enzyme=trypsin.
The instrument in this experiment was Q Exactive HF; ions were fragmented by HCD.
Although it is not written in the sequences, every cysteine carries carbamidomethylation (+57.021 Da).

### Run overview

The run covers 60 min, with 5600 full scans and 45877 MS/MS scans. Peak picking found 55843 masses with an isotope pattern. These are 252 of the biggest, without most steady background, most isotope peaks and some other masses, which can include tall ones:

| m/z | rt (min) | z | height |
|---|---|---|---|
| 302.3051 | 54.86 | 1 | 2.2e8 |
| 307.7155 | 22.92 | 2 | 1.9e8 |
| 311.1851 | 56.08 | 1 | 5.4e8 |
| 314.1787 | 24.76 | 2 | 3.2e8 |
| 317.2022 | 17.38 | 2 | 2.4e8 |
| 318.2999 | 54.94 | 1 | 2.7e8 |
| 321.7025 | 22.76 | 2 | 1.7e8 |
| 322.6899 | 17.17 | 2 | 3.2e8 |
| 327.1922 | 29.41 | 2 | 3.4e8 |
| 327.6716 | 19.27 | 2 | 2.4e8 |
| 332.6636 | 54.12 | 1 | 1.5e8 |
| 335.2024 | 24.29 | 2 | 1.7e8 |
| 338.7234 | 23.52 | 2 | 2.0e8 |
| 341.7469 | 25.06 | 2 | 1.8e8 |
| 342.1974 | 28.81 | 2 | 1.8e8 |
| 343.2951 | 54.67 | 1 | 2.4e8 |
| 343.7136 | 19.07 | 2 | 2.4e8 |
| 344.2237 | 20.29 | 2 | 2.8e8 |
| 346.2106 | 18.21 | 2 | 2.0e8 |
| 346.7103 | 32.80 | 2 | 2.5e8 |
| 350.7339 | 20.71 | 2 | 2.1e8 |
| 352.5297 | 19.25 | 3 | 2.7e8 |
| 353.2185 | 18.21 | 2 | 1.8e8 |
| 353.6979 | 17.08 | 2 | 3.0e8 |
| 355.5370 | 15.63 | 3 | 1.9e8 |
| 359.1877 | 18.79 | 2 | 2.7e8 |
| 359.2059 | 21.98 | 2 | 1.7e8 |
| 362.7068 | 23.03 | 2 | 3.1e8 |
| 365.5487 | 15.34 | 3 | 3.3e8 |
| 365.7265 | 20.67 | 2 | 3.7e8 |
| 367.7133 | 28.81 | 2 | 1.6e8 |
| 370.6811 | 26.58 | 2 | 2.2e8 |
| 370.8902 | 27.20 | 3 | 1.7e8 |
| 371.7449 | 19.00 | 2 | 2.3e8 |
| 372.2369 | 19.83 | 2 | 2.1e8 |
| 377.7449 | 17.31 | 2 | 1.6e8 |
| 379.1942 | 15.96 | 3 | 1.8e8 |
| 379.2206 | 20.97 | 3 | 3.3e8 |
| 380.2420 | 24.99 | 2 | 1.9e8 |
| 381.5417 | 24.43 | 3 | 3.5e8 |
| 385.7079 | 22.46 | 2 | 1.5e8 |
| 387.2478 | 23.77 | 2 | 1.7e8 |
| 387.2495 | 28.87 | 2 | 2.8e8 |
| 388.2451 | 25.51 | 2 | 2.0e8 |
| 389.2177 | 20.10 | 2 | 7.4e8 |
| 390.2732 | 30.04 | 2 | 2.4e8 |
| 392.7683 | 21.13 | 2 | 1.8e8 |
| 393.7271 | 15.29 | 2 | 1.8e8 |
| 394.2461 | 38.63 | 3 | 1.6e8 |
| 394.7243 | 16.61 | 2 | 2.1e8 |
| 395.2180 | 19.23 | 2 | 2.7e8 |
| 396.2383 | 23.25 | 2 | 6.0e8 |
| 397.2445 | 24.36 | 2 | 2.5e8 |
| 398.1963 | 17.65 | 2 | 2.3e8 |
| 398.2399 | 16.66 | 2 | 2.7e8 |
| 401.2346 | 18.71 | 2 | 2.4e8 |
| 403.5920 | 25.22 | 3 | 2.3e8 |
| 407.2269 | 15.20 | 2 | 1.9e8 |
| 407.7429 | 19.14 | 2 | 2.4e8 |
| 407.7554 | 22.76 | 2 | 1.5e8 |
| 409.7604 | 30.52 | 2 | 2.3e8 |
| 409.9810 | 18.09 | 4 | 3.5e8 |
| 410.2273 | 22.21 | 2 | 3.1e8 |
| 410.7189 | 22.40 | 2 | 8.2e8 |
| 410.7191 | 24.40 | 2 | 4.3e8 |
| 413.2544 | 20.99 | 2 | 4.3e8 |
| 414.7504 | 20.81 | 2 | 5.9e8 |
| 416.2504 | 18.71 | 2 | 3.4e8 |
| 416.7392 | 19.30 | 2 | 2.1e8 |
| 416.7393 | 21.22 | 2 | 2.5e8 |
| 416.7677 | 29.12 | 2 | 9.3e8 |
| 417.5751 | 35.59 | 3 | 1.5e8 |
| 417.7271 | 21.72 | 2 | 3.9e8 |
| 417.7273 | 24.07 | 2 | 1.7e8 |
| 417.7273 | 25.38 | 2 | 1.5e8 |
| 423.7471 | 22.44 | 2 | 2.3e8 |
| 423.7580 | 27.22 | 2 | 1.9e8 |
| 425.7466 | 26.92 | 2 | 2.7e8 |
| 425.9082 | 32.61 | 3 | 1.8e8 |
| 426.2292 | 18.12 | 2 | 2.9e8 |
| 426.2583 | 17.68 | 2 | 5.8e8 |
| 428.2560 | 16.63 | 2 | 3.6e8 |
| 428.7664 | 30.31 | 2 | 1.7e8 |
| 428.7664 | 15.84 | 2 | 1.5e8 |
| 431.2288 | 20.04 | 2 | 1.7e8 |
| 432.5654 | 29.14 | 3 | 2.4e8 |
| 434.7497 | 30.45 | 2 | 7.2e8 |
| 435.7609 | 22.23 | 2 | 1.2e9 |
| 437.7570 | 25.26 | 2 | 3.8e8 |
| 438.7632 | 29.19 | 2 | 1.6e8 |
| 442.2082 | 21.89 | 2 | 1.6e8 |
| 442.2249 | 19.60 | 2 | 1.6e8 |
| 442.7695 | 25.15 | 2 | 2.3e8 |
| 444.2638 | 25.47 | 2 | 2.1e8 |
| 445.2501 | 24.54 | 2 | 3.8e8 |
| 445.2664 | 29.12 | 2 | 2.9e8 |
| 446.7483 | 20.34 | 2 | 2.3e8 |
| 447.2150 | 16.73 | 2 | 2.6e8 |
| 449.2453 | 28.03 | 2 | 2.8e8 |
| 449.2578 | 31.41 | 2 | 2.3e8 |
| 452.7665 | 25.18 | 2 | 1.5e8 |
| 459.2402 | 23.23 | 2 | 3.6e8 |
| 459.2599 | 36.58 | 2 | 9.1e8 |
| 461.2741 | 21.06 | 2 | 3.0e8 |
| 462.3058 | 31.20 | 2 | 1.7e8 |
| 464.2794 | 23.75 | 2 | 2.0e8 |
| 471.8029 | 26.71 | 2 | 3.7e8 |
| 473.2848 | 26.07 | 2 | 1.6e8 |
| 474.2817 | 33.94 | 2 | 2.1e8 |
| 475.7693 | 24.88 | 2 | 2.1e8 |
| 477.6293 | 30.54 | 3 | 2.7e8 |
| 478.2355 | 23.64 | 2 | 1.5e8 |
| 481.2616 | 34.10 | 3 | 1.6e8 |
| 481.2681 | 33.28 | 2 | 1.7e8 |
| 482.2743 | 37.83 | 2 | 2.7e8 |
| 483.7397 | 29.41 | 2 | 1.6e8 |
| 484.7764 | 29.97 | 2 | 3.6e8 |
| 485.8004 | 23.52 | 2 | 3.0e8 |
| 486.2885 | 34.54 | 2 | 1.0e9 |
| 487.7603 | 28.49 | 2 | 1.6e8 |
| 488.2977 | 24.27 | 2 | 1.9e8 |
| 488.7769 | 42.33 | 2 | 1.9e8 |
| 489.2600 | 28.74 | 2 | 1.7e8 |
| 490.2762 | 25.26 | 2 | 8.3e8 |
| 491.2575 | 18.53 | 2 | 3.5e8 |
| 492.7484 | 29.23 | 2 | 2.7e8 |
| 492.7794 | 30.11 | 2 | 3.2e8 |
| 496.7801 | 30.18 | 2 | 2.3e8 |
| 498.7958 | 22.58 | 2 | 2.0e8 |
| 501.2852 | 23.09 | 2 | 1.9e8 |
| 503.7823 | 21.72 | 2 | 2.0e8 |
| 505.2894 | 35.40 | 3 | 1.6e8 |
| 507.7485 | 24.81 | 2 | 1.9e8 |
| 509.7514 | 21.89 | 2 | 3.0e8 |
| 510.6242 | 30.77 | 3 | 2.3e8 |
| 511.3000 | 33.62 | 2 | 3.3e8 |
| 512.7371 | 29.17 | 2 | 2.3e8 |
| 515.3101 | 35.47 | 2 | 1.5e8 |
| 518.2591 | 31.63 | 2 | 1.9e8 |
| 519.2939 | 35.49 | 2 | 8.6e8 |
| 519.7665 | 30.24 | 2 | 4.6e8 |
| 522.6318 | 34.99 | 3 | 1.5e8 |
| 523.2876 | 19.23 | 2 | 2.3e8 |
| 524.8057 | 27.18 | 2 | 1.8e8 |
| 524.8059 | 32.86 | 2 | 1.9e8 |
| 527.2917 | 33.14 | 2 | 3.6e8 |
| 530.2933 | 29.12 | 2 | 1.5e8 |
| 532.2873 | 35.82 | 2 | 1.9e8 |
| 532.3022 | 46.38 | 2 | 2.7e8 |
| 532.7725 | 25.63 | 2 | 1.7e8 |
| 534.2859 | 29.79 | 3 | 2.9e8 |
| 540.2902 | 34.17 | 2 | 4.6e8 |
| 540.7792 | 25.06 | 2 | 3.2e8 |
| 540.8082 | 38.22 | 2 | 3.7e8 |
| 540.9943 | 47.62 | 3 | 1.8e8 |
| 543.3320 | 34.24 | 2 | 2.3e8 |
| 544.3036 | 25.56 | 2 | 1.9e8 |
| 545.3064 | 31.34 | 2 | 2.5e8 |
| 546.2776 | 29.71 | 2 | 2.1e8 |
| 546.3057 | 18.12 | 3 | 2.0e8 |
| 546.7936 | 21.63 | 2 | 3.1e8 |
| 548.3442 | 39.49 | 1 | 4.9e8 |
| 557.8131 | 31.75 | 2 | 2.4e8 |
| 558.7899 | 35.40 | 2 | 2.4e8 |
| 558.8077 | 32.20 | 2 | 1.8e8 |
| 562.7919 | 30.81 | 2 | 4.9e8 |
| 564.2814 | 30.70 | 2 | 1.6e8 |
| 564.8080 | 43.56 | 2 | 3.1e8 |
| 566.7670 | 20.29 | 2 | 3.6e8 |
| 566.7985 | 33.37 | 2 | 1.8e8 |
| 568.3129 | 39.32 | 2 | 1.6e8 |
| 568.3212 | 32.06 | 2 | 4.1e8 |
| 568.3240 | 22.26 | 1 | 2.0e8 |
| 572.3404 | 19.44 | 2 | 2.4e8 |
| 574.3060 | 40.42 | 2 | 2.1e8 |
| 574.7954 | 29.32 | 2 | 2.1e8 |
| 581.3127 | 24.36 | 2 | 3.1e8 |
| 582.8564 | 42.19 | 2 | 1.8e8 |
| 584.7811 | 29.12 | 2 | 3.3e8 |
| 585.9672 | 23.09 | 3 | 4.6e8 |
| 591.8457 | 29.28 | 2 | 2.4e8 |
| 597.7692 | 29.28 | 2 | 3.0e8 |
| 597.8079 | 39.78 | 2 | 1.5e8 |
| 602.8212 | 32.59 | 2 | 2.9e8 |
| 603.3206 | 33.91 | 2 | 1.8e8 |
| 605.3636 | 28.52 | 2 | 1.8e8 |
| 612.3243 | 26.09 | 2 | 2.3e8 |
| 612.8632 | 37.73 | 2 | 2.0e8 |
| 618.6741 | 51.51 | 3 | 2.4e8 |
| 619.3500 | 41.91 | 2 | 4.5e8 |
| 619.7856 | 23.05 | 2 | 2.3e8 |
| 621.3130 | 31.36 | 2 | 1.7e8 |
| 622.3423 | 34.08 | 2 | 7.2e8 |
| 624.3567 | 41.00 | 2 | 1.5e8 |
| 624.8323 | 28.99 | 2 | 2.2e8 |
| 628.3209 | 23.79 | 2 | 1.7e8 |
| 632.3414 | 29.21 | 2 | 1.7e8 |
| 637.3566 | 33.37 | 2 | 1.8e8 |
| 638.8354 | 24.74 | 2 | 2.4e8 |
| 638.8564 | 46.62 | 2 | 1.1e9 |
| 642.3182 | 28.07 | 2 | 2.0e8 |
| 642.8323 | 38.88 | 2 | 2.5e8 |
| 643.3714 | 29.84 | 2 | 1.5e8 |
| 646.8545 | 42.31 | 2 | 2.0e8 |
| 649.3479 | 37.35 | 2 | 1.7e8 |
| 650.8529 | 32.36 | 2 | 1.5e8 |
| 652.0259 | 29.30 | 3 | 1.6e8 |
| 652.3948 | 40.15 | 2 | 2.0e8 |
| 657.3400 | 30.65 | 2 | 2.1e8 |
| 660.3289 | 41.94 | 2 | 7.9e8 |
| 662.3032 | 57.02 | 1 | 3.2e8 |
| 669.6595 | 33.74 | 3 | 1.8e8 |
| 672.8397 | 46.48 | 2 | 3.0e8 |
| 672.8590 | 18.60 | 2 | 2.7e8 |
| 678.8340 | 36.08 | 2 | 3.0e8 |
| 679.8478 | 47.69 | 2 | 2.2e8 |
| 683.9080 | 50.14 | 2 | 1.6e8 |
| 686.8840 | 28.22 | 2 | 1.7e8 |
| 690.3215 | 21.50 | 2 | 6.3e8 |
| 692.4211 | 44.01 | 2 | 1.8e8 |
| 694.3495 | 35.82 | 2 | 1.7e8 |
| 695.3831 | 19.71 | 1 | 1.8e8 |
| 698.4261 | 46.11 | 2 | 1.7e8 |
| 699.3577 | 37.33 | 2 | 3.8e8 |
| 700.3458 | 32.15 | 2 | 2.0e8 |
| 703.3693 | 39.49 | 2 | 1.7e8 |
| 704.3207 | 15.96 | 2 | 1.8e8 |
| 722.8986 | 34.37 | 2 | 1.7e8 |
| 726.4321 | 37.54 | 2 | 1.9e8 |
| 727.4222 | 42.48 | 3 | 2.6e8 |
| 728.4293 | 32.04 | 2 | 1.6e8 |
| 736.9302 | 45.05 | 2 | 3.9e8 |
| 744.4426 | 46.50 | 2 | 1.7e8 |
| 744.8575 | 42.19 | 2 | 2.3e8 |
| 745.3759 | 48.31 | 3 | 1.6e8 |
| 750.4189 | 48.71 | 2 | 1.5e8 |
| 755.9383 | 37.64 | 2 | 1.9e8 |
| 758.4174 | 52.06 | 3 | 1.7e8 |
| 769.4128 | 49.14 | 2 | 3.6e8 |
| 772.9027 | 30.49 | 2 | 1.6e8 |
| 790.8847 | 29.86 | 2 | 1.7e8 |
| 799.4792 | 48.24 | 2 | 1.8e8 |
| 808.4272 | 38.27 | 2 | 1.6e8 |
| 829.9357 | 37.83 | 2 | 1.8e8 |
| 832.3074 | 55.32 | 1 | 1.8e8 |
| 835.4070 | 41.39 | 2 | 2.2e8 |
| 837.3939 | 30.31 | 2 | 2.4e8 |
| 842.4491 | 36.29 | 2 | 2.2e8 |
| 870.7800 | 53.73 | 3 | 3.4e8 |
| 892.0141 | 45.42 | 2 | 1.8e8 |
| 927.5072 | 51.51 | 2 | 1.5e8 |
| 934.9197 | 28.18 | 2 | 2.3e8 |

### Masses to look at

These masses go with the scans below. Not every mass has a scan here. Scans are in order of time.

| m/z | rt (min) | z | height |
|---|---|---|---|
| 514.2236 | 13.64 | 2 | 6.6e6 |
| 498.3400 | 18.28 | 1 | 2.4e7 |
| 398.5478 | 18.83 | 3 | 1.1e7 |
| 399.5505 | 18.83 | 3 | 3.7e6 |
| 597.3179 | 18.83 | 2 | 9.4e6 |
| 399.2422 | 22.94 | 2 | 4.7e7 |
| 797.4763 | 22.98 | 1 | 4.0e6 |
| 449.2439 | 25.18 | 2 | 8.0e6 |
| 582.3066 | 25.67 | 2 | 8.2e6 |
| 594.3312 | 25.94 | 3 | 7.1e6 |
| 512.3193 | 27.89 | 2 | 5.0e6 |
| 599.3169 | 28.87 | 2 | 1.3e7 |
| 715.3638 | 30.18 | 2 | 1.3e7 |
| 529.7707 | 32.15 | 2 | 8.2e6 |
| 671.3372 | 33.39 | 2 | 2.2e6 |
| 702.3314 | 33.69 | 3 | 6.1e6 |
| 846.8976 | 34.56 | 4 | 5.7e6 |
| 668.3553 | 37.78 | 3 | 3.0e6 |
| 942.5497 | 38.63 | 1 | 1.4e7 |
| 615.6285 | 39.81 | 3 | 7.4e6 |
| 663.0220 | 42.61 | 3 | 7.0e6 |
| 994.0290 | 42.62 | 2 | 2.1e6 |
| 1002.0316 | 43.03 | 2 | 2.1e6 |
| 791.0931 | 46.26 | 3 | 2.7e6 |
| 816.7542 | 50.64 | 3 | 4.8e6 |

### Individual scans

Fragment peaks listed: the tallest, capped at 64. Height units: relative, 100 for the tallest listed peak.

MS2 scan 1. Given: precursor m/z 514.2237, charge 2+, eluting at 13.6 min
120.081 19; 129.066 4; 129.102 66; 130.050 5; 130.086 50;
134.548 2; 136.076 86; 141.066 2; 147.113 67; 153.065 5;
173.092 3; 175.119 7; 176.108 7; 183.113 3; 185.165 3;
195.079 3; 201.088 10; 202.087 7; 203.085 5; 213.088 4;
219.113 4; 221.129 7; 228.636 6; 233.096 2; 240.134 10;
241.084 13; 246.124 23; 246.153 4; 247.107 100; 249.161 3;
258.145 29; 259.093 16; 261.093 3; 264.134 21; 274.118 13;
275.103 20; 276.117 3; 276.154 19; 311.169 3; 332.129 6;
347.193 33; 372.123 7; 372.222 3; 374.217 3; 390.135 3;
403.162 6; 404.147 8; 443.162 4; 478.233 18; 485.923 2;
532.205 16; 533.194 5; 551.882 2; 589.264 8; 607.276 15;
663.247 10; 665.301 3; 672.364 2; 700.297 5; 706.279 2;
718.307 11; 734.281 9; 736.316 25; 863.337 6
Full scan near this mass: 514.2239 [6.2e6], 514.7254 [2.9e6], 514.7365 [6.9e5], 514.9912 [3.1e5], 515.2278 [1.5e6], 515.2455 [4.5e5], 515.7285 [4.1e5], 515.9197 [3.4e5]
Candidate peptides:
- QYEEMAEK (99%)
Peaks accounted for: y1-H2O 129.102; y1-NH3 130.086; immonium Y 136.076; y1 147.113; int(AE-CO) 173.092; int(AE) 201.088; int(MA) 203.085; int(EE-H2O) 241.084; y2-H2O 258.145; int(EE) 259.093; a2 264.134; b2-H2O 274.118; b2-NH3 275.103; y2 276.154; int(EMA) 332.129; y3 347.193; int(EEM-H2O) 372.123; int(EEM) 390.135; b3-H2O 403.162; b3-NH3 404.147; y4 478.233; b4-H2O 532.205; b4-NH3 533.194; y5-H2O 589.264; y5 607.276; b5-H2O 663.247; y6-H2O 718.307; b6-H2O 734.281; y6 736.316

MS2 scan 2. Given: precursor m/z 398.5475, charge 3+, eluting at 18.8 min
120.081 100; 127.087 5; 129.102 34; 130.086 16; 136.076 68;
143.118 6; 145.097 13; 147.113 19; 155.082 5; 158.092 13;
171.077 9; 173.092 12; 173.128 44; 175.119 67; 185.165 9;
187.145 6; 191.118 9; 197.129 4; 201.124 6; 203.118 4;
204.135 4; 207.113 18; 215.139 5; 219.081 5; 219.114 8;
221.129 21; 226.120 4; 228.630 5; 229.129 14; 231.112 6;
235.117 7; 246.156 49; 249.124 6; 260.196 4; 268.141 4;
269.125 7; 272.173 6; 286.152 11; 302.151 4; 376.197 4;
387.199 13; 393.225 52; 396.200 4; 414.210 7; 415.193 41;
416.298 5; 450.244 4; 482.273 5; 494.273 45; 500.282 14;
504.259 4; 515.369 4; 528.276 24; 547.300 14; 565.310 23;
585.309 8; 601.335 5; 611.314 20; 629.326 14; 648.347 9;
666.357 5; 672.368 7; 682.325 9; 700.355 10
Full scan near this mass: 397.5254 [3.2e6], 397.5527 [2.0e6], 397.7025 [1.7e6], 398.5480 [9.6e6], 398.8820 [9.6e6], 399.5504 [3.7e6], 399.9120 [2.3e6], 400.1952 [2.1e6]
Candidate peptides:
- EREITATFAR (99%)
Peaks accounted for: immonium F 120.081; int(TA-CO) 145.097; int(TA-H2O) 155.082; y1-NH3 158.092; int(TA) 173.092; y1 175.119; int(IT-CO) 187.145; int(FA-CO) 191.118; int(IT-H2O) 197.129; int(IT) 215.139; int(FA) 219.114; int(TF-CO) 221.129; y2-NH3 229.129; int(TF-H2O) 231.112; y2 246.156; int(TF) 249.124; b2-H2O 268.141; b2-NH3 269.125; b2 286.152; y3-NH3 376.197; a3 387.199; y3 393.225; b3 415.193; y4 494.273; a4 500.282; b4 528.276; y5-H2O 547.300; y5 565.310; a5 601.335; b5-H2O 611.314; b5 629.326; y6-H2O 648.347; y6 666.357; a6 672.368; b6 700.355

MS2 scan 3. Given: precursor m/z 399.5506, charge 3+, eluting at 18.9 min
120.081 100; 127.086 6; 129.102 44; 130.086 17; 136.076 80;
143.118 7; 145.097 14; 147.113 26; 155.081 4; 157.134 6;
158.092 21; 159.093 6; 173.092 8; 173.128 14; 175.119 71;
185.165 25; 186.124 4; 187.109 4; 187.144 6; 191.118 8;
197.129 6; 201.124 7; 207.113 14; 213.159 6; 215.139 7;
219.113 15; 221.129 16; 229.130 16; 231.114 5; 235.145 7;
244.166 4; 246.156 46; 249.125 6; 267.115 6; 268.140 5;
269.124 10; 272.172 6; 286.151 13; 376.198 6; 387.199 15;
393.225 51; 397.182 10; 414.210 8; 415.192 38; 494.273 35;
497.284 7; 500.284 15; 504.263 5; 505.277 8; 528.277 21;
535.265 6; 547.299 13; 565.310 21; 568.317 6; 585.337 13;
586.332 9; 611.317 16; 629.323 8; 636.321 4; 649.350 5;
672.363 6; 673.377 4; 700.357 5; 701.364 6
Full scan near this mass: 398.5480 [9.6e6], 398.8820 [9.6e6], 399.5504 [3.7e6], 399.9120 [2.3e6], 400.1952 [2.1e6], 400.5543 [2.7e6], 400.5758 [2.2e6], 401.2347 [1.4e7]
Candidate peptides:
- EREITATFAR selected as M+3 (99%)
Peaks accounted for: immonium F 120.081; int(TA-CO) 145.097; int(TA-H2O) 155.081; y1-NH3 158.092; int(TA) 173.092; y1 175.119; int(IT-CO) 187.144; int(FA-CO) 191.118; int(IT-H2O) 197.129; int(IT) 215.139; int(FA) 219.113; int(TF-CO) 221.129; y2-NH3 229.130; int(TF-H2O) 231.114; y2 246.156; int(TF) 249.125; b2-H2O 268.140; b2-NH3 269.124; b2 286.151; y3-NH3 376.198; a3 387.199; y3 393.225; b3-H2O 397.182; b3 415.192; y4 494.273; a4 500.284; b4 528.277; y5-H2O 547.299; y5 565.310; b5-H2O 611.317; b5 629.323; a6 672.363; b6 700.357; b6 M+1 701.364

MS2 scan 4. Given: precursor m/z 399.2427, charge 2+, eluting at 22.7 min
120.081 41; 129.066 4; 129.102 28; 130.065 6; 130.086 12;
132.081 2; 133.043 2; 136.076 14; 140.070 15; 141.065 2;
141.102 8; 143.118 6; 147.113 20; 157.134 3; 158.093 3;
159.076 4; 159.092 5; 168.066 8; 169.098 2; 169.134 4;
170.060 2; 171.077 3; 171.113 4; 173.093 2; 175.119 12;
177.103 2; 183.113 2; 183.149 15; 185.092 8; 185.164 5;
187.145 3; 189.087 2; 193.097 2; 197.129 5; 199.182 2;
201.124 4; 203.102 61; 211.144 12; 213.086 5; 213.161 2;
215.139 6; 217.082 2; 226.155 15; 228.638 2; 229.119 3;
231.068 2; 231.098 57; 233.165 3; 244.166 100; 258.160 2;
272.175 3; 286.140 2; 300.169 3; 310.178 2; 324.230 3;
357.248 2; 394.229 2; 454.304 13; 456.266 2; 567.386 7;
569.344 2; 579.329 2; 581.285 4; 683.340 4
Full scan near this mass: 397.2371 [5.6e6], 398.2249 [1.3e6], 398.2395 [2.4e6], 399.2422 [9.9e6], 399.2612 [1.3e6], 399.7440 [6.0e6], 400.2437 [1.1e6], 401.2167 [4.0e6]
Candidate peptides:
- TEIPIPK (85%)
Peaks accounted for: y1-H2O 129.102; y1-NH3 130.086; y1 147.113; int(IP-CO) 183.149; a2 203.102; int(IP) 211.144; b2-H2O 213.086; y2-H2O 226.155; b2 231.098; y2 244.166; int(IPI) 324.230; y3 357.248; y4 454.304; y5 567.386

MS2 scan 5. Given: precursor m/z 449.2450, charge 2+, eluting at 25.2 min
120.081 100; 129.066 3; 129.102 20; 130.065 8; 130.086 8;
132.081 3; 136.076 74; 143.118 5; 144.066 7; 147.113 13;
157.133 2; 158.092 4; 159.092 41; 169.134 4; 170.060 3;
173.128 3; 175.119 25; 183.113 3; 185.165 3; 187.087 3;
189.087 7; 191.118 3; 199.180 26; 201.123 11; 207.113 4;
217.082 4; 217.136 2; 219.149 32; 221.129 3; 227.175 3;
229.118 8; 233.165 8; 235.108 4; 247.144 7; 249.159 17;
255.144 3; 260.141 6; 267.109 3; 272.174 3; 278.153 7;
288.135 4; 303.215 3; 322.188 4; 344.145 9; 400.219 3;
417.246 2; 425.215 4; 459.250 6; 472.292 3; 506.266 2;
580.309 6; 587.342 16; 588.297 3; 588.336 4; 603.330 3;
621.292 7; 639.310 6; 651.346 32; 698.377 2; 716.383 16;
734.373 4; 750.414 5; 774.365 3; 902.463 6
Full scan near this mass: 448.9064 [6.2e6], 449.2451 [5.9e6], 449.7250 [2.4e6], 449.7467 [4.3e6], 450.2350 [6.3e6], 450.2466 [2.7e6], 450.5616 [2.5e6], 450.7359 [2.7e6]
Candidate peptides:
- FVAYLER (98%)
Peaks accounted for: immonium F 120.081; immonium Y 136.076; y1-NH3 158.092; y1 175.119; int(AY-CO) 207.113; a2 219.149; int(AY) 235.108; b2 247.144; y3-NH3 400.219; y3 417.246; y4 580.309; y5 651.346; y6 750.414

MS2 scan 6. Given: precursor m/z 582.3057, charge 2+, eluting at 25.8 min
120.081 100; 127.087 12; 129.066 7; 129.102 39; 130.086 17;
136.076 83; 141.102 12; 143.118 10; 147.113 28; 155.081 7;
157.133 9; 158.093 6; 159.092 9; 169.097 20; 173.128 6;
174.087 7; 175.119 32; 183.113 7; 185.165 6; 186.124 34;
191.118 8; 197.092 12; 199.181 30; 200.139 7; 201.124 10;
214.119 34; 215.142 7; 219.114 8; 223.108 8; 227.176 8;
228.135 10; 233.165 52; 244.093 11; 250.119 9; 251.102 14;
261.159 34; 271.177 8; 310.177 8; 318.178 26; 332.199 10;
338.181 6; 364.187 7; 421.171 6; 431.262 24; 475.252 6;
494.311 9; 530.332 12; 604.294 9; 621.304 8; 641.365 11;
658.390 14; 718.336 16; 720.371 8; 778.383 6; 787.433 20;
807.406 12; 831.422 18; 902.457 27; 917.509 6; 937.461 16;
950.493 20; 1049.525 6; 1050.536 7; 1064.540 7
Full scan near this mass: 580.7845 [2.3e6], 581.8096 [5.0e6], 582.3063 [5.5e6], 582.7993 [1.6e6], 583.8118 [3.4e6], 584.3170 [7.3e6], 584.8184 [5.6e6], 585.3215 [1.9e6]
Candidate peptides:
- VNYEQVLGGGK (99%)
Peaks accounted for: y1-H2O 129.102; y1-NH3 130.086; immonium Y 136.076; y1 147.113; a2 186.124; b2-NH3 197.092; b2 214.119; int(LGG) 228.135; y3 261.159; y4 318.178; int(YEQ) 421.171; y5 431.262; y6 530.332; y7-NH3 641.365; y7 658.390; y8 787.433; y9 950.493; y10 1064.540

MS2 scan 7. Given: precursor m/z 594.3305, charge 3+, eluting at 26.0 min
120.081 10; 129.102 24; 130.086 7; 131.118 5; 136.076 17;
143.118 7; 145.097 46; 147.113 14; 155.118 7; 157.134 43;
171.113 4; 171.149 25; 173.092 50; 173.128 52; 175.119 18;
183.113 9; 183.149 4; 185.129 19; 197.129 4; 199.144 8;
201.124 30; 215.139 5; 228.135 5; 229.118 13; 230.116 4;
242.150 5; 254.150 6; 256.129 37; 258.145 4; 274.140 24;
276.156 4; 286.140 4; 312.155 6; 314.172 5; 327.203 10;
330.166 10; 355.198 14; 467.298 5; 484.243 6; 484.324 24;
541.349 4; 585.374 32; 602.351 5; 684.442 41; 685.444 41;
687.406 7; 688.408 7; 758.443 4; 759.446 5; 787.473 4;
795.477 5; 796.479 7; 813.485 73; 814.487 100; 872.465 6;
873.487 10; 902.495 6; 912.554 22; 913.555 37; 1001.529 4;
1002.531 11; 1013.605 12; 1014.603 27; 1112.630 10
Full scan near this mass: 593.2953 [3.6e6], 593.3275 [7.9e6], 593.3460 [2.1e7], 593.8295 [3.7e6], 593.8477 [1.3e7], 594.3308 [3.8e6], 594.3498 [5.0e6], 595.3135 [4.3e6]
Candidate peptides:
- VVDALGNPIDGKGPITSK (90%)
Peaks accounted for: y1-H2O 129.102; y1-NH3 130.086; y1 147.113; a2 171.149; b2 199.144; b3 314.172; y6 602.351; y8 787.473; y9 902.495; y11 1112.630

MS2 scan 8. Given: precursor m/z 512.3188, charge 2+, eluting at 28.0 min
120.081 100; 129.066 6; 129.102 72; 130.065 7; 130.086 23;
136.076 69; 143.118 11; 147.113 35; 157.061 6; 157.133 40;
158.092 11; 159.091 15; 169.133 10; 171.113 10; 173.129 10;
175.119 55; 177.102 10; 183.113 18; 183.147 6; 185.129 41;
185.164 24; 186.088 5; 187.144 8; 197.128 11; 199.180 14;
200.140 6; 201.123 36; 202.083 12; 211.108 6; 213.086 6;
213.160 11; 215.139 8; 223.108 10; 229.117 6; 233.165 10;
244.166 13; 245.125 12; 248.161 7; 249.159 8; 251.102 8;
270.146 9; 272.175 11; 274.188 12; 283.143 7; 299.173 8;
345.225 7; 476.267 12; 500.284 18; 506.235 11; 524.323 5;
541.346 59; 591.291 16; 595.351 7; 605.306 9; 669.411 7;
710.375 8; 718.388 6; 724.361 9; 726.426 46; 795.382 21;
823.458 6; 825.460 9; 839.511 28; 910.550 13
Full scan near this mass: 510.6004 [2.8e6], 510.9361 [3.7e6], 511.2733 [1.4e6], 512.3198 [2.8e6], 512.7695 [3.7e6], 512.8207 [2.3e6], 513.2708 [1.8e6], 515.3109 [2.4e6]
Candidate peptides:
- LALGQPVGLR (99%)
Peaks accounted for: a2 157.133; y1-NH3 158.092; y1 175.119; b2 185.129; int(GQP) 283.143; int(LGQ) 299.173; y3 345.225; y5-NH3 524.323; y5 541.346; y6 669.411; y7 726.426; y8 839.511; y9 910.550

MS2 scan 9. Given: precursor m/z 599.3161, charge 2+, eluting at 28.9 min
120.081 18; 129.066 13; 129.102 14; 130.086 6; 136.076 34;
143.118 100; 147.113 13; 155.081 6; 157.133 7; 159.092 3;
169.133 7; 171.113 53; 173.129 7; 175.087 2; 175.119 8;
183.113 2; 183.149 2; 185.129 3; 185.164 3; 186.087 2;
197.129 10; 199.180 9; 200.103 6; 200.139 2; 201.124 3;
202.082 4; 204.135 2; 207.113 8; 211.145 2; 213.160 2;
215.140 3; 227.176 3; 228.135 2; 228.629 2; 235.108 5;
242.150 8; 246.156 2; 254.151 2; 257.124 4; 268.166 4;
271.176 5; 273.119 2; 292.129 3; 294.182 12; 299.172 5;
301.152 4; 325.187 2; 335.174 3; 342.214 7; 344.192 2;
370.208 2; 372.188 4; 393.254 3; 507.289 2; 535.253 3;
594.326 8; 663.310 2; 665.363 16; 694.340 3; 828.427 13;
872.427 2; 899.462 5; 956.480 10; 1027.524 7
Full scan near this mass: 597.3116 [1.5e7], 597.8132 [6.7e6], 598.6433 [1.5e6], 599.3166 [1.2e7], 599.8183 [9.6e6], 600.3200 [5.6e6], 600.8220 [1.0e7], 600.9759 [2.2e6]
Candidate peptides:
- GLAGAYASNVFK (99%)
Peaks accounted for: immonium F 120.081; int(AG) 129.066; y1-H2O 129.102; y1-NH3 130.086; immonium Y 136.076; a2 143.118; y1 147.113; int(LA-CO) 157.133; b2 171.113; int(LA) 185.129; int(AGA) 200.103; int(SN) 202.082; int(AY-CO) 207.113; int(AY) 235.108; b3 242.150; a4 271.176; int(ASN) 273.119; int(GAY) 292.129; y2 294.182; b4 299.172; int(SNV) 301.152; a5 342.214; b5 370.208; int(ASNV) 372.188; y3 393.254; y4 507.289; y5 594.326; y6 665.363; y7 828.427; y8 899.462; y9 956.480; y10 1027.524

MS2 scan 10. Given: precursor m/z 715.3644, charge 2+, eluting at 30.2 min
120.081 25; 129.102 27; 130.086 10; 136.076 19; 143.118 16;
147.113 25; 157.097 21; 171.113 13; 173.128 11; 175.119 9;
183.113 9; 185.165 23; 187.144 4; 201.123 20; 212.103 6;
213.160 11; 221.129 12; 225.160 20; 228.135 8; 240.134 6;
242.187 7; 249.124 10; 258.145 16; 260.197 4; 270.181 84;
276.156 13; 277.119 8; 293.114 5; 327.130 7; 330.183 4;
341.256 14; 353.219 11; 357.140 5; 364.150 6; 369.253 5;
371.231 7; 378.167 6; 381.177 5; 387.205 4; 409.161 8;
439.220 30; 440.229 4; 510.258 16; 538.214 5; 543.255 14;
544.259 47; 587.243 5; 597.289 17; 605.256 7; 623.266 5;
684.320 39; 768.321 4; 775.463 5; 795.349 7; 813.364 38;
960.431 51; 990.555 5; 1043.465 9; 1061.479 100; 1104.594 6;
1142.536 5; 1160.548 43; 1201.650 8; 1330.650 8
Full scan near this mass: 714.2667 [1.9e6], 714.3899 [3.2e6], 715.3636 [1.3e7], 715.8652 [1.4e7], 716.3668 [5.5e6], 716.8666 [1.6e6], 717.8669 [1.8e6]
Candidate peptides:
- VGIVTFESSAYEK (99%)
Peaks accounted for: immonium F 120.081; a2 129.102; y1-NH3 130.086; immonium Y 136.076; int(GI-CO) 143.118; y1 147.113; b2 157.097; int(GI) 171.113; int(VT-CO) 173.128; int(VT-H2O) 183.113; int(IV-CO) 185.165; int(VT) 201.123; int(IV) 213.160; int(TF-CO) 221.129; a3 242.187; int(TF) 249.124; y2-H2O 258.145; b3 270.181; y2 276.156; int(FE) 277.119; int(YE) 293.114; a4 341.256; int(FES) 364.150; b4 369.253; int(GIVT) 371.231; int(TFE) 378.167; y3 439.220; y4 510.258; y5 597.289; y6 684.320; y7-H2O 795.349; y7 813.364; y8 960.431; y9-H2O 1043.465; y9 1061.479; y10-H2O 1142.536; y10 1160.548; y12 1330.650

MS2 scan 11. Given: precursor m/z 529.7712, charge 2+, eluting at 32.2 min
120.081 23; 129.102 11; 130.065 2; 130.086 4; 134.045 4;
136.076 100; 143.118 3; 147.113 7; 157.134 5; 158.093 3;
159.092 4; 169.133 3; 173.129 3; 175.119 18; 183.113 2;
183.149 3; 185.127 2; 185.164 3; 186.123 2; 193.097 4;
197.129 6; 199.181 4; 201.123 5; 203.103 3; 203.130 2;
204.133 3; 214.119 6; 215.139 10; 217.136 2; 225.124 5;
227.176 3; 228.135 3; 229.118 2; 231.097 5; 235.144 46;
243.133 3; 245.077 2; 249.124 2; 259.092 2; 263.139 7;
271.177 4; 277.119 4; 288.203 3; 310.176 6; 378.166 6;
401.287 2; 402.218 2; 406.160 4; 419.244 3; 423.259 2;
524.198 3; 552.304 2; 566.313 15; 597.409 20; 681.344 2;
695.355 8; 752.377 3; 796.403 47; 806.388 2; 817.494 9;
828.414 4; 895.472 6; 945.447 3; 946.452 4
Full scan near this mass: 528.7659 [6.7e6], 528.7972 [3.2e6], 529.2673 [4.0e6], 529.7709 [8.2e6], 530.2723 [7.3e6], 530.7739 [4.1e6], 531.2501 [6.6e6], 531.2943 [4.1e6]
Candidate peptides:
- YVTEFMLR (99%)
Peaks accounted for: immonium F 120.081; immonium Y 136.076; y1-NH3 158.093; int(VT-CO) 173.129; y1 175.119; int(VT-H2O) 183.113; int(VT) 201.123; int(TE-CO) 203.103; int(TE) 231.097; a2 235.144; int(EF-CO) 249.124; b2 263.139; y2-NH3 271.177; int(EF) 277.119; y2 288.203; int(TEF) 378.166; y3-NH3 402.218; y3 419.244; y4 566.313; y5 695.355; y6 796.403; y7 895.472

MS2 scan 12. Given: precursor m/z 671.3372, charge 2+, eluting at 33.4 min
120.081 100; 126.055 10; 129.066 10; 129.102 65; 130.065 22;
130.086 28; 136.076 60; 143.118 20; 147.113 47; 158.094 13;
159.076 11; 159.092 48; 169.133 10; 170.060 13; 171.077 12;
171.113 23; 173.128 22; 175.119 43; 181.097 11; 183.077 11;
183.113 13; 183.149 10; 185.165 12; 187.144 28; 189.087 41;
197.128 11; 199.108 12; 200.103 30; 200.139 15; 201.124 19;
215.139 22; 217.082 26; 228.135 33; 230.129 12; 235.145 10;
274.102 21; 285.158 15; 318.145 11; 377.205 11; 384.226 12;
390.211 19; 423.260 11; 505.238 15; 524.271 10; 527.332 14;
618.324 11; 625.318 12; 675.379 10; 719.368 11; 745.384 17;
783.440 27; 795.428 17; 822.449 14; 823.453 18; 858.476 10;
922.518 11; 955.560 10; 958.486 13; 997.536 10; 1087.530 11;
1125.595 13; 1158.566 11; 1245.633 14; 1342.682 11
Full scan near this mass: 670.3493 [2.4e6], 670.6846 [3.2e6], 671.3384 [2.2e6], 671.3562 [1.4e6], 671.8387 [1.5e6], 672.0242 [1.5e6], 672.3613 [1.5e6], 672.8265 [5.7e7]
Candidate peptides:
- SEGADVGFGVYLK (99%)
Peaks accounted for: immonium F 120.081; y1-H2O 129.102; y1-NH3 130.086; immonium Y 136.076; y1 147.113; a2 189.087; b2 217.082; b3 274.102; y3 423.260; y7 783.440; y9 997.536; y11 1125.595

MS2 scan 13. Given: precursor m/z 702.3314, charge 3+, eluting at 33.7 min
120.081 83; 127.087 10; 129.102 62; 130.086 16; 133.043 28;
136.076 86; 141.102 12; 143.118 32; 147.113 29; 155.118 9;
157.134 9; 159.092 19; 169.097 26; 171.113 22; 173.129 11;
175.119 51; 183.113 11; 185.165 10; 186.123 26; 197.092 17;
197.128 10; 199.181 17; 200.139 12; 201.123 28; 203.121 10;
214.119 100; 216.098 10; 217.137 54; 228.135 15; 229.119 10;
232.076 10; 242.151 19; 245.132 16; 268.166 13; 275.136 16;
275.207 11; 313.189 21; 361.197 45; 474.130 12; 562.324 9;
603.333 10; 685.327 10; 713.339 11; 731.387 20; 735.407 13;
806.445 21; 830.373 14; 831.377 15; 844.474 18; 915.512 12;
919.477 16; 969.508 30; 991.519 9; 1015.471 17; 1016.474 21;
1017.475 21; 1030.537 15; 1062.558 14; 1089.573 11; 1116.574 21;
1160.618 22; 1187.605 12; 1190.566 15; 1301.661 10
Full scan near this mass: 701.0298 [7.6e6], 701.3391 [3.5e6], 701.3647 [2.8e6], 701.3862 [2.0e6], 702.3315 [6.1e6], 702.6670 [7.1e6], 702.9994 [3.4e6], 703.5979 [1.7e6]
Candidate peptides:
- VNVMACENAFYATDMLKK (99%)
Peaks accounted for: immonium F 120.081; y1-H2O 129.102; y1-NH3 130.086; immonium C(cam) 133.043; immonium Y 136.076; y1 147.113; a2 186.123; b2-NH3 197.092; b2 214.119; y2 275.207; b3 313.189; y6 735.407; y7 806.445; y8 969.508; y9 1116.574; y10 1187.605; y11 1301.661

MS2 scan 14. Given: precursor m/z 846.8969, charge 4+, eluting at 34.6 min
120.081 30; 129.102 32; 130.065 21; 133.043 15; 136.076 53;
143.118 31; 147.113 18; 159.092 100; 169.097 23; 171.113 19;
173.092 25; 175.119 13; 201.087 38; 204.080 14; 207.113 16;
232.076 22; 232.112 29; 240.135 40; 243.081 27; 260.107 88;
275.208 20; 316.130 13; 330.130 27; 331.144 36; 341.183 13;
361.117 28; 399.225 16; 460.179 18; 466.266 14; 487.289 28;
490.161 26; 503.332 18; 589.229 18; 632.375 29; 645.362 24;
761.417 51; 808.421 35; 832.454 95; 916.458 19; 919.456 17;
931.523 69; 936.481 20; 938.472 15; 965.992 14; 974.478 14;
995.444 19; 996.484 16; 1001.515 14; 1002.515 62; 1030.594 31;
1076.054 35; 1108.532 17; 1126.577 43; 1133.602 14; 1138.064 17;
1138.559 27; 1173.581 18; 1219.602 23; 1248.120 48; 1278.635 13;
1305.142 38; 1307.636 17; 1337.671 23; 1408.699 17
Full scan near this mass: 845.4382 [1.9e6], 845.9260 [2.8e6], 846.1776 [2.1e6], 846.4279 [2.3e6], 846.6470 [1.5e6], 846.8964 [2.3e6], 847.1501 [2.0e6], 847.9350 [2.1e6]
Candidate peptides:
- VCAEEWNGGETFGCSVREEGVVVAEESIRK selected as M+1 (98%)
Peaks accounted for: immonium F 120.081; y1-H2O 129.102; immonium C(cam) 133.043; int(VA-CO) 143.118; y1 147.113; immonium W 159.092; int(VA) 171.113; int(AE-CO) 173.092; int(AE) 201.087; int(CA-CO) 204.080; int(CA) 232.076; a2 232.112; b2 260.107; int(EW) 316.130; int(AEE) 330.130; b3 331.144; int(CAE) 361.117; int(VVAE) 399.225; y8²⁺ 466.266; int(CAEE) 490.161; y4 503.332; b5 589.229; y5 632.375; y6 761.417; y7 832.454; y8 931.523; y18²⁺ 1002.515; y9 1030.594; y19²⁺ 1076.054; y20²⁺ 1126.577; y22²⁺ 1219.602; y23²⁺ 1248.120; y24²⁺ 1305.142

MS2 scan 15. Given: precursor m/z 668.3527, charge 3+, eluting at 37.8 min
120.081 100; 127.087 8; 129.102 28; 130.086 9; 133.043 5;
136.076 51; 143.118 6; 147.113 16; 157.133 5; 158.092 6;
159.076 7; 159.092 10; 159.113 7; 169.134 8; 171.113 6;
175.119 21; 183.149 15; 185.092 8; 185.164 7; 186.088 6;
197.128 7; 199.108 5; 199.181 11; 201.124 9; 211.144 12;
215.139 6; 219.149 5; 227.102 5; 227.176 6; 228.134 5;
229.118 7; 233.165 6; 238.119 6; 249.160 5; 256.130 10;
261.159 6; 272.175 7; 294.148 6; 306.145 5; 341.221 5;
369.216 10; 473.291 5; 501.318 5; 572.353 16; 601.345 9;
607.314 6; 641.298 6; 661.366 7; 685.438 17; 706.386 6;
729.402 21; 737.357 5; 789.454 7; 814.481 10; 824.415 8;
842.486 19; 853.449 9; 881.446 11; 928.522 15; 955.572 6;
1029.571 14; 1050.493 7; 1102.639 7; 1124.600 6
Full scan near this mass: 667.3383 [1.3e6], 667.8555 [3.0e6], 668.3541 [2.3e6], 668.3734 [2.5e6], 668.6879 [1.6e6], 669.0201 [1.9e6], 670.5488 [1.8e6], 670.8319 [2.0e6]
Candidate peptides:
- QAQQANIM(ox)FLIQQANLR (99%)
Peaks accounted for: immonium F 120.081; y1-NH3 158.092; y1 175.119; y4 473.291; y5 601.345; b6 641.298; y6 729.402; b7-NH3 737.357; y7 842.486; y8 955.572; y9 1102.639

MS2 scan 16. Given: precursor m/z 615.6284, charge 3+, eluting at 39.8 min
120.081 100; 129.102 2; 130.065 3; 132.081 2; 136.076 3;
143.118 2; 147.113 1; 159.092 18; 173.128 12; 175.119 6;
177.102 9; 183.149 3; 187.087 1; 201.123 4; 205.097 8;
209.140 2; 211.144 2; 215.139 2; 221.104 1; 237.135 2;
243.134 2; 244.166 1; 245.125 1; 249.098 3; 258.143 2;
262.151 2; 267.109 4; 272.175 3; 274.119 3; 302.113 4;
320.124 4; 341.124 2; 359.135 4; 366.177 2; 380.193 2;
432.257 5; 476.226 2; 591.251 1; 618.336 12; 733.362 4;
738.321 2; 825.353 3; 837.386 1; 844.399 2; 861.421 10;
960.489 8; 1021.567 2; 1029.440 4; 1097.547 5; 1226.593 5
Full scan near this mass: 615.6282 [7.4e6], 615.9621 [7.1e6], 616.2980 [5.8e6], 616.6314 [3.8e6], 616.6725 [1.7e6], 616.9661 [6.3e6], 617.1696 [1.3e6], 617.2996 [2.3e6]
Candidate peptides:
- FGDWIEHVQDWGLSR (50%)
- FGDWLEHVQDWGLSR (50%)
The sequence fits with Ile and with Leu.
Peaks accounted for (first sequence): immonium F 120.081; immonium W 159.092; int(LS-CO) 173.128; y1 175.119; a2 177.102; b2-H2O 187.087; int(LS) 201.123; b2 205.097; int(HV-CO) 209.140; int(IE-CO) 215.139; int(HV) 237.135; int(IE) 243.134; y2-NH3 245.125; int(EH-H2O) 249.098; int(GLS) 258.143; y2 262.151; int(EH) 267.109; b3-H2O 302.113; b3 320.124; int(GDW) 359.135; int(EHV) 366.177; int(IEH) 380.193; y4 432.257; y5 618.336; y6 733.362; y7-NH3 844.399; y7 861.421; y8 960.489; y9 1097.547; y10 1226.593

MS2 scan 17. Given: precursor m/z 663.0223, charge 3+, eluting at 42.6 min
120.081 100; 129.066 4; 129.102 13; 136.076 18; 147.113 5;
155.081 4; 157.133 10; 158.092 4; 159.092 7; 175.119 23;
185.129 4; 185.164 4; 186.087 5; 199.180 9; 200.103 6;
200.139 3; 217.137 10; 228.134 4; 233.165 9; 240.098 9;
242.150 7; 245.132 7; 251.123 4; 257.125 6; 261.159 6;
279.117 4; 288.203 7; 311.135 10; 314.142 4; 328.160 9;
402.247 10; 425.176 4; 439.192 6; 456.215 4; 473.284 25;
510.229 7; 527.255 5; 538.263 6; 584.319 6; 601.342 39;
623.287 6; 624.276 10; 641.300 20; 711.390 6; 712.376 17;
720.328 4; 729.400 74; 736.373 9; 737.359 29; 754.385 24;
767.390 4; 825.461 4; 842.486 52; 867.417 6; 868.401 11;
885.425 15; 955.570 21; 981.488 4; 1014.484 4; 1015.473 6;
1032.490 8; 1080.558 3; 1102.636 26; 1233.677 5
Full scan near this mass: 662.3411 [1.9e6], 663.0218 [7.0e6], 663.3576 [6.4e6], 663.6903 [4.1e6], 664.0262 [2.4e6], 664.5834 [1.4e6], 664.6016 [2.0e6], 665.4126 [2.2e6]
Relative to scan 15, the neutral mass is about 15.99 Da lighter. The peaks in common include scan 15's b6, y1, y4, y5, y6, y7, y8 and y9.
Candidate peptides:
- QAQQANIMFLIQQANLR (99%)
Peaks accounted for: immonium F 120.081; y1-NH3 158.092; y1 175.119; int(AN) 186.087; b2 200.103; int(NI-CO) 200.139; int(IM-CO) 217.137; int(NI) 228.134; int(FL-CO) 233.165; int(IQ) 242.150; int(IM) 245.132; int(MF-CO) 251.123; int(QQ) 257.125; int(FL) 261.159; int(MF) 279.117; y2 288.203; b3-NH3 311.135; b3 328.160; y3 402.247; b4-NH3 439.192; y4 473.284; b5-NH3 510.229; b5 527.255; y5-NH3 584.319; y5 601.342; b6-H2O 623.287; b6-NH3 624.276; b6 641.300; y6-NH3 712.376; y6 729.400; b7-H2O 736.373; b7-NH3 737.359; b7 754.385; y7-NH3 825.461; y7 842.486; b8-H2O 867.417; b8-NH3 868.401; b8 885.425; y8 955.570; b9-H2O 1014.484; b9-NH3 1015.473; b9 1032.490; y9 1102.636; y10 1233.677

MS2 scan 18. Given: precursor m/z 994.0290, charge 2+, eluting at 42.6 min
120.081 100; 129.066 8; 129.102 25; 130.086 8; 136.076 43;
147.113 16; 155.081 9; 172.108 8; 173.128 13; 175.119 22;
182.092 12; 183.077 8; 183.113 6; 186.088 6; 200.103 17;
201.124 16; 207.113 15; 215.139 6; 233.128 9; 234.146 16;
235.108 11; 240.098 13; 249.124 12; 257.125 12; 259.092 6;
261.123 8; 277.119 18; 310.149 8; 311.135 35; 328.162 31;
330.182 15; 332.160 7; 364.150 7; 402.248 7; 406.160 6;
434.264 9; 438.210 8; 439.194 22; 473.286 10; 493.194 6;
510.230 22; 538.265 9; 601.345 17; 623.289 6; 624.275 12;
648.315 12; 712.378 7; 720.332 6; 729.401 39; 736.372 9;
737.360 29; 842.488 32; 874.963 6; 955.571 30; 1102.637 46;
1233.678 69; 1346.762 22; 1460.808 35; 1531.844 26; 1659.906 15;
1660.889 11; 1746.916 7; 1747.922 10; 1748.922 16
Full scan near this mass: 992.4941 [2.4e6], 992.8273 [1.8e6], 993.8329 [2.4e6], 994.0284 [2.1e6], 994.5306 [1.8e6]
Same neutral mass as scan 17, at another charge and at about the same time. Recurring here: scan 17's y3, y4, y5, y6, y7, y8, y9 and y10.
Candidate peptides:
- QAQQANIMFLIQQANLR (99%)
Peaks accounted for: immonium F 120.081; a2 172.108; y1 175.119; b2-H2O 182.092; b2-NH3 183.077; int(AN) 186.088; b2 200.103; int(QQ) 257.125; b3-H2O 310.149; b3-NH3 311.135; b3 328.162; y3 402.248; b4-H2O 438.210; b4-NH3 439.194; y4 473.286; b5-NH3 510.230; y5 601.345; b6-H2O 623.289; b6-NH3 624.275; y6-NH3 712.378; y6 729.401; b7-H2O 736.372; b7-NH3 737.360; y7 842.488; y8 955.571; y9 1102.637; y10 1233.678; y11 1346.762; y12 1460.808; y13 1531.844; y14 1659.906

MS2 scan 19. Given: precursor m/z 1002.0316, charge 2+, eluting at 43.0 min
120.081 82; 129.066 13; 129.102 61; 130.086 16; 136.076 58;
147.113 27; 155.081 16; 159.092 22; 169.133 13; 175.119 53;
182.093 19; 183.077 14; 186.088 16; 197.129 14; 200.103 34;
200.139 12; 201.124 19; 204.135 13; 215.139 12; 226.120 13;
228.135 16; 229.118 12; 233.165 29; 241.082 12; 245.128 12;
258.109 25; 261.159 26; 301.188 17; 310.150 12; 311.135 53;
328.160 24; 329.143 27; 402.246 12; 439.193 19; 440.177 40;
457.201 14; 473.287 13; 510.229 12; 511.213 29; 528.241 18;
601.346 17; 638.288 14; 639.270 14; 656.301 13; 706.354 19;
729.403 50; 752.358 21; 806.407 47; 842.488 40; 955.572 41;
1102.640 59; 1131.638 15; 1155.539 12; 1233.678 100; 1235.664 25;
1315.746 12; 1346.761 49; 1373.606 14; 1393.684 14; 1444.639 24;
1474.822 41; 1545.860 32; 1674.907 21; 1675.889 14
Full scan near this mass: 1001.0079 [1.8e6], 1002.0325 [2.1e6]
Same neutral mass as scan 15, at another charge, but 5 min later. Recurring here: scan 15's y1, y4, y5, y6, y7, y8 and y9.
Candidate peptides:
- QAQQANIM(ox)FLIQQANLR (99%)
Peaks accounted for: immonium F 120.081; y1 175.119; b2-H2O 182.093; b2-NH3 183.077; b2 200.103; b3-H2O 310.150; b3-NH3 311.135; b3 328.160; y3 402.246; b4-NH3 439.193; y4 473.287; b5-NH3 510.229; y5 601.346; y6 729.403; y7 842.488; y8 955.572; y9 1102.640; y14 1675.889

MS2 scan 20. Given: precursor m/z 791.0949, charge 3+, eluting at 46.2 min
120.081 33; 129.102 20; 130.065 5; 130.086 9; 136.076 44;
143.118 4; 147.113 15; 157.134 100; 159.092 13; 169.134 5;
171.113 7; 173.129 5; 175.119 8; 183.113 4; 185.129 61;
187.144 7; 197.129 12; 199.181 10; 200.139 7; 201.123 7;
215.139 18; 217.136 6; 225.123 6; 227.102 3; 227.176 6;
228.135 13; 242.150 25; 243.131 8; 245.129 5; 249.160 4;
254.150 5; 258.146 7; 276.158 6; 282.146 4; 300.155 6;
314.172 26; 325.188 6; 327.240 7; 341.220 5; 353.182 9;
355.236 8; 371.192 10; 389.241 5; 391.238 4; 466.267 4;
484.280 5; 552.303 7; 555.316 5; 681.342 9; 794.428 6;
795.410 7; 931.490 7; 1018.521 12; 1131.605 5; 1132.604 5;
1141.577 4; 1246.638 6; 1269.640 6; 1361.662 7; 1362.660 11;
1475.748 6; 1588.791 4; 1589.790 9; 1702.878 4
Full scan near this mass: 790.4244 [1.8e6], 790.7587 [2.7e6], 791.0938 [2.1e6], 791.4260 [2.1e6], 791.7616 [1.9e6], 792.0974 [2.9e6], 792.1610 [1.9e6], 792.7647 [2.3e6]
Candidate peptides:
- AIELGAIINLDDISHIEYLEK selected as M+2 (95%)
Peaks accounted for: y1-H2O 129.102; y1-NH3 130.086; immonium Y 136.076; int(LG-CO) 143.118; y1 147.113; a2 157.134; int(LG) 171.113; int(IS-CO) 173.129; int(IS-H2O) 183.113; b2 185.129; int(II-CO) 199.181; int(IN-CO) 200.139; int(IS) 201.123; int(II) 227.176; int(IN) 228.135; int(LGA) 242.150; y2-H2O 258.146; y2 276.158; int(ELG-H2O) 282.146; int(ELG) 300.155; b3 314.172; int(IIN) 341.220; int(LGAI) 355.236; int(ELGA) 371.192; y3 389.241; b5-H2O 466.267; b5 484.280; y4 552.303; b6 555.316; y5 681.342; y6 794.428; y7 931.490; y8 1018.521; y9 1131.605; y9 M+1 1132.604; y10 1246.638; y11 1361.662; y11 M+1 1362.660; y13 1588.791; y13 M+1 1589.790

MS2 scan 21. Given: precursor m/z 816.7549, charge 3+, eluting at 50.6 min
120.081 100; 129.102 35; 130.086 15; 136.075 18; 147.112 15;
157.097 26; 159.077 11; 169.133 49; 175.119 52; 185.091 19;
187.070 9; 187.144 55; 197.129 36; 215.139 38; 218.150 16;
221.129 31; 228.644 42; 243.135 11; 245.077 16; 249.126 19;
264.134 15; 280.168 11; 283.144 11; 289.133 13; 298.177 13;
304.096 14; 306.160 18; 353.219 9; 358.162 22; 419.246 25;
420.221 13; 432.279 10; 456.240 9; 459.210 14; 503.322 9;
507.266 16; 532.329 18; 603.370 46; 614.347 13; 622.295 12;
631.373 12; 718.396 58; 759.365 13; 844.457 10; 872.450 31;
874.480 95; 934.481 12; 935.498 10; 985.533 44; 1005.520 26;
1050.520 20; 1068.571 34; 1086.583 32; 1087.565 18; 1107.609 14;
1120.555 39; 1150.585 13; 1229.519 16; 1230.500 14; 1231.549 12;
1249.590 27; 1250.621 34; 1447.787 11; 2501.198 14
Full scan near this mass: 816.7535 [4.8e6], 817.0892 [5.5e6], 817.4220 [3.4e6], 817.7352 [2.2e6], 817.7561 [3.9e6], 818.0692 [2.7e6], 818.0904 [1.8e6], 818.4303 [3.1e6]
Candidate peptides:
- GESLRDTLLTLEDMGVDAIIMR (99%)
Peaks accounted for: a2 159.077; y1 175.119; b2 187.070; y2-NH3 289.133; int(DMG) 304.096; y2 306.160; int(LED) 358.162; y3 419.246; int(TLED) 459.210; y4 532.329; y5 603.370; y6 718.396; b7 759.365; a8 844.457; b8 872.450; y8 874.480; b9 985.533; y9 1005.520; b10-H2O 1068.571; b10 1086.583; y10 1120.555; y11 1249.590
Probable co-eluting peptide: HANALDTFDDEIDTFLQATLAK/3 at m/z 817.07, with y1 147.112; y2 218.150; y5 503.322; b5 507.266; b6 622.295; y10 1107.609; b11 1229.519

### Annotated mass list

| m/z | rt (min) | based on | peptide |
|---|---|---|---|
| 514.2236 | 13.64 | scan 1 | QYEEMAEK |
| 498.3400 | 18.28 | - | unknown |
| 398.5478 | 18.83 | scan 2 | EREITATFAR |
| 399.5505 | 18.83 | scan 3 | EREITATFAR selected as M+3 |
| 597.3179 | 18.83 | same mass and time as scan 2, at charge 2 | EREITATFAR |
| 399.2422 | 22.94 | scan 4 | TEIPIPK |
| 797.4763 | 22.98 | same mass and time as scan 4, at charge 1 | TEIPIPK |
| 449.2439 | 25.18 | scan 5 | FVAYLER |
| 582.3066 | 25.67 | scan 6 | VNYEQVLGGGK |
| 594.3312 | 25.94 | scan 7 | VVDALGNPIDGKGPITSK |
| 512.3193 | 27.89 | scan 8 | LALGQPVGLR |
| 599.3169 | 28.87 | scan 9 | GLAGAYASNVFK |
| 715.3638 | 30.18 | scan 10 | VGIVTFESSAYEK |
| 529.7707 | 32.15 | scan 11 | YVTEFMLR |
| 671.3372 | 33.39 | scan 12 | SEGADVGFGVYLK |
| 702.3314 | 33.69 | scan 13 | VNVMACENAFYATDMLKK |
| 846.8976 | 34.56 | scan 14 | VCAEEWNGGETFGCSVREEGVVVAEESIRK selected as M+1 |
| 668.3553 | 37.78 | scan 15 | QAQQANIM(ox)FLIQQANLR |
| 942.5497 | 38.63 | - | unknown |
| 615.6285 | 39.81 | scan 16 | FGDWIEHVQDWGLSR (I or L uncertain) |
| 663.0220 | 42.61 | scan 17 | QAQQANIMFLIQQANLR |
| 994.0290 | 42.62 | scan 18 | QAQQANIMFLIQQANLR |
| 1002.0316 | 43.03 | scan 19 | QAQQANIM(ox)FLIQQANLR |
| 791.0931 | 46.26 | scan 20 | AIELGAIINLDDISHIEYLEK selected as M+2 |
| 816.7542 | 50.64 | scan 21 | GESLRDTLLTLEDMGVDAIIMR |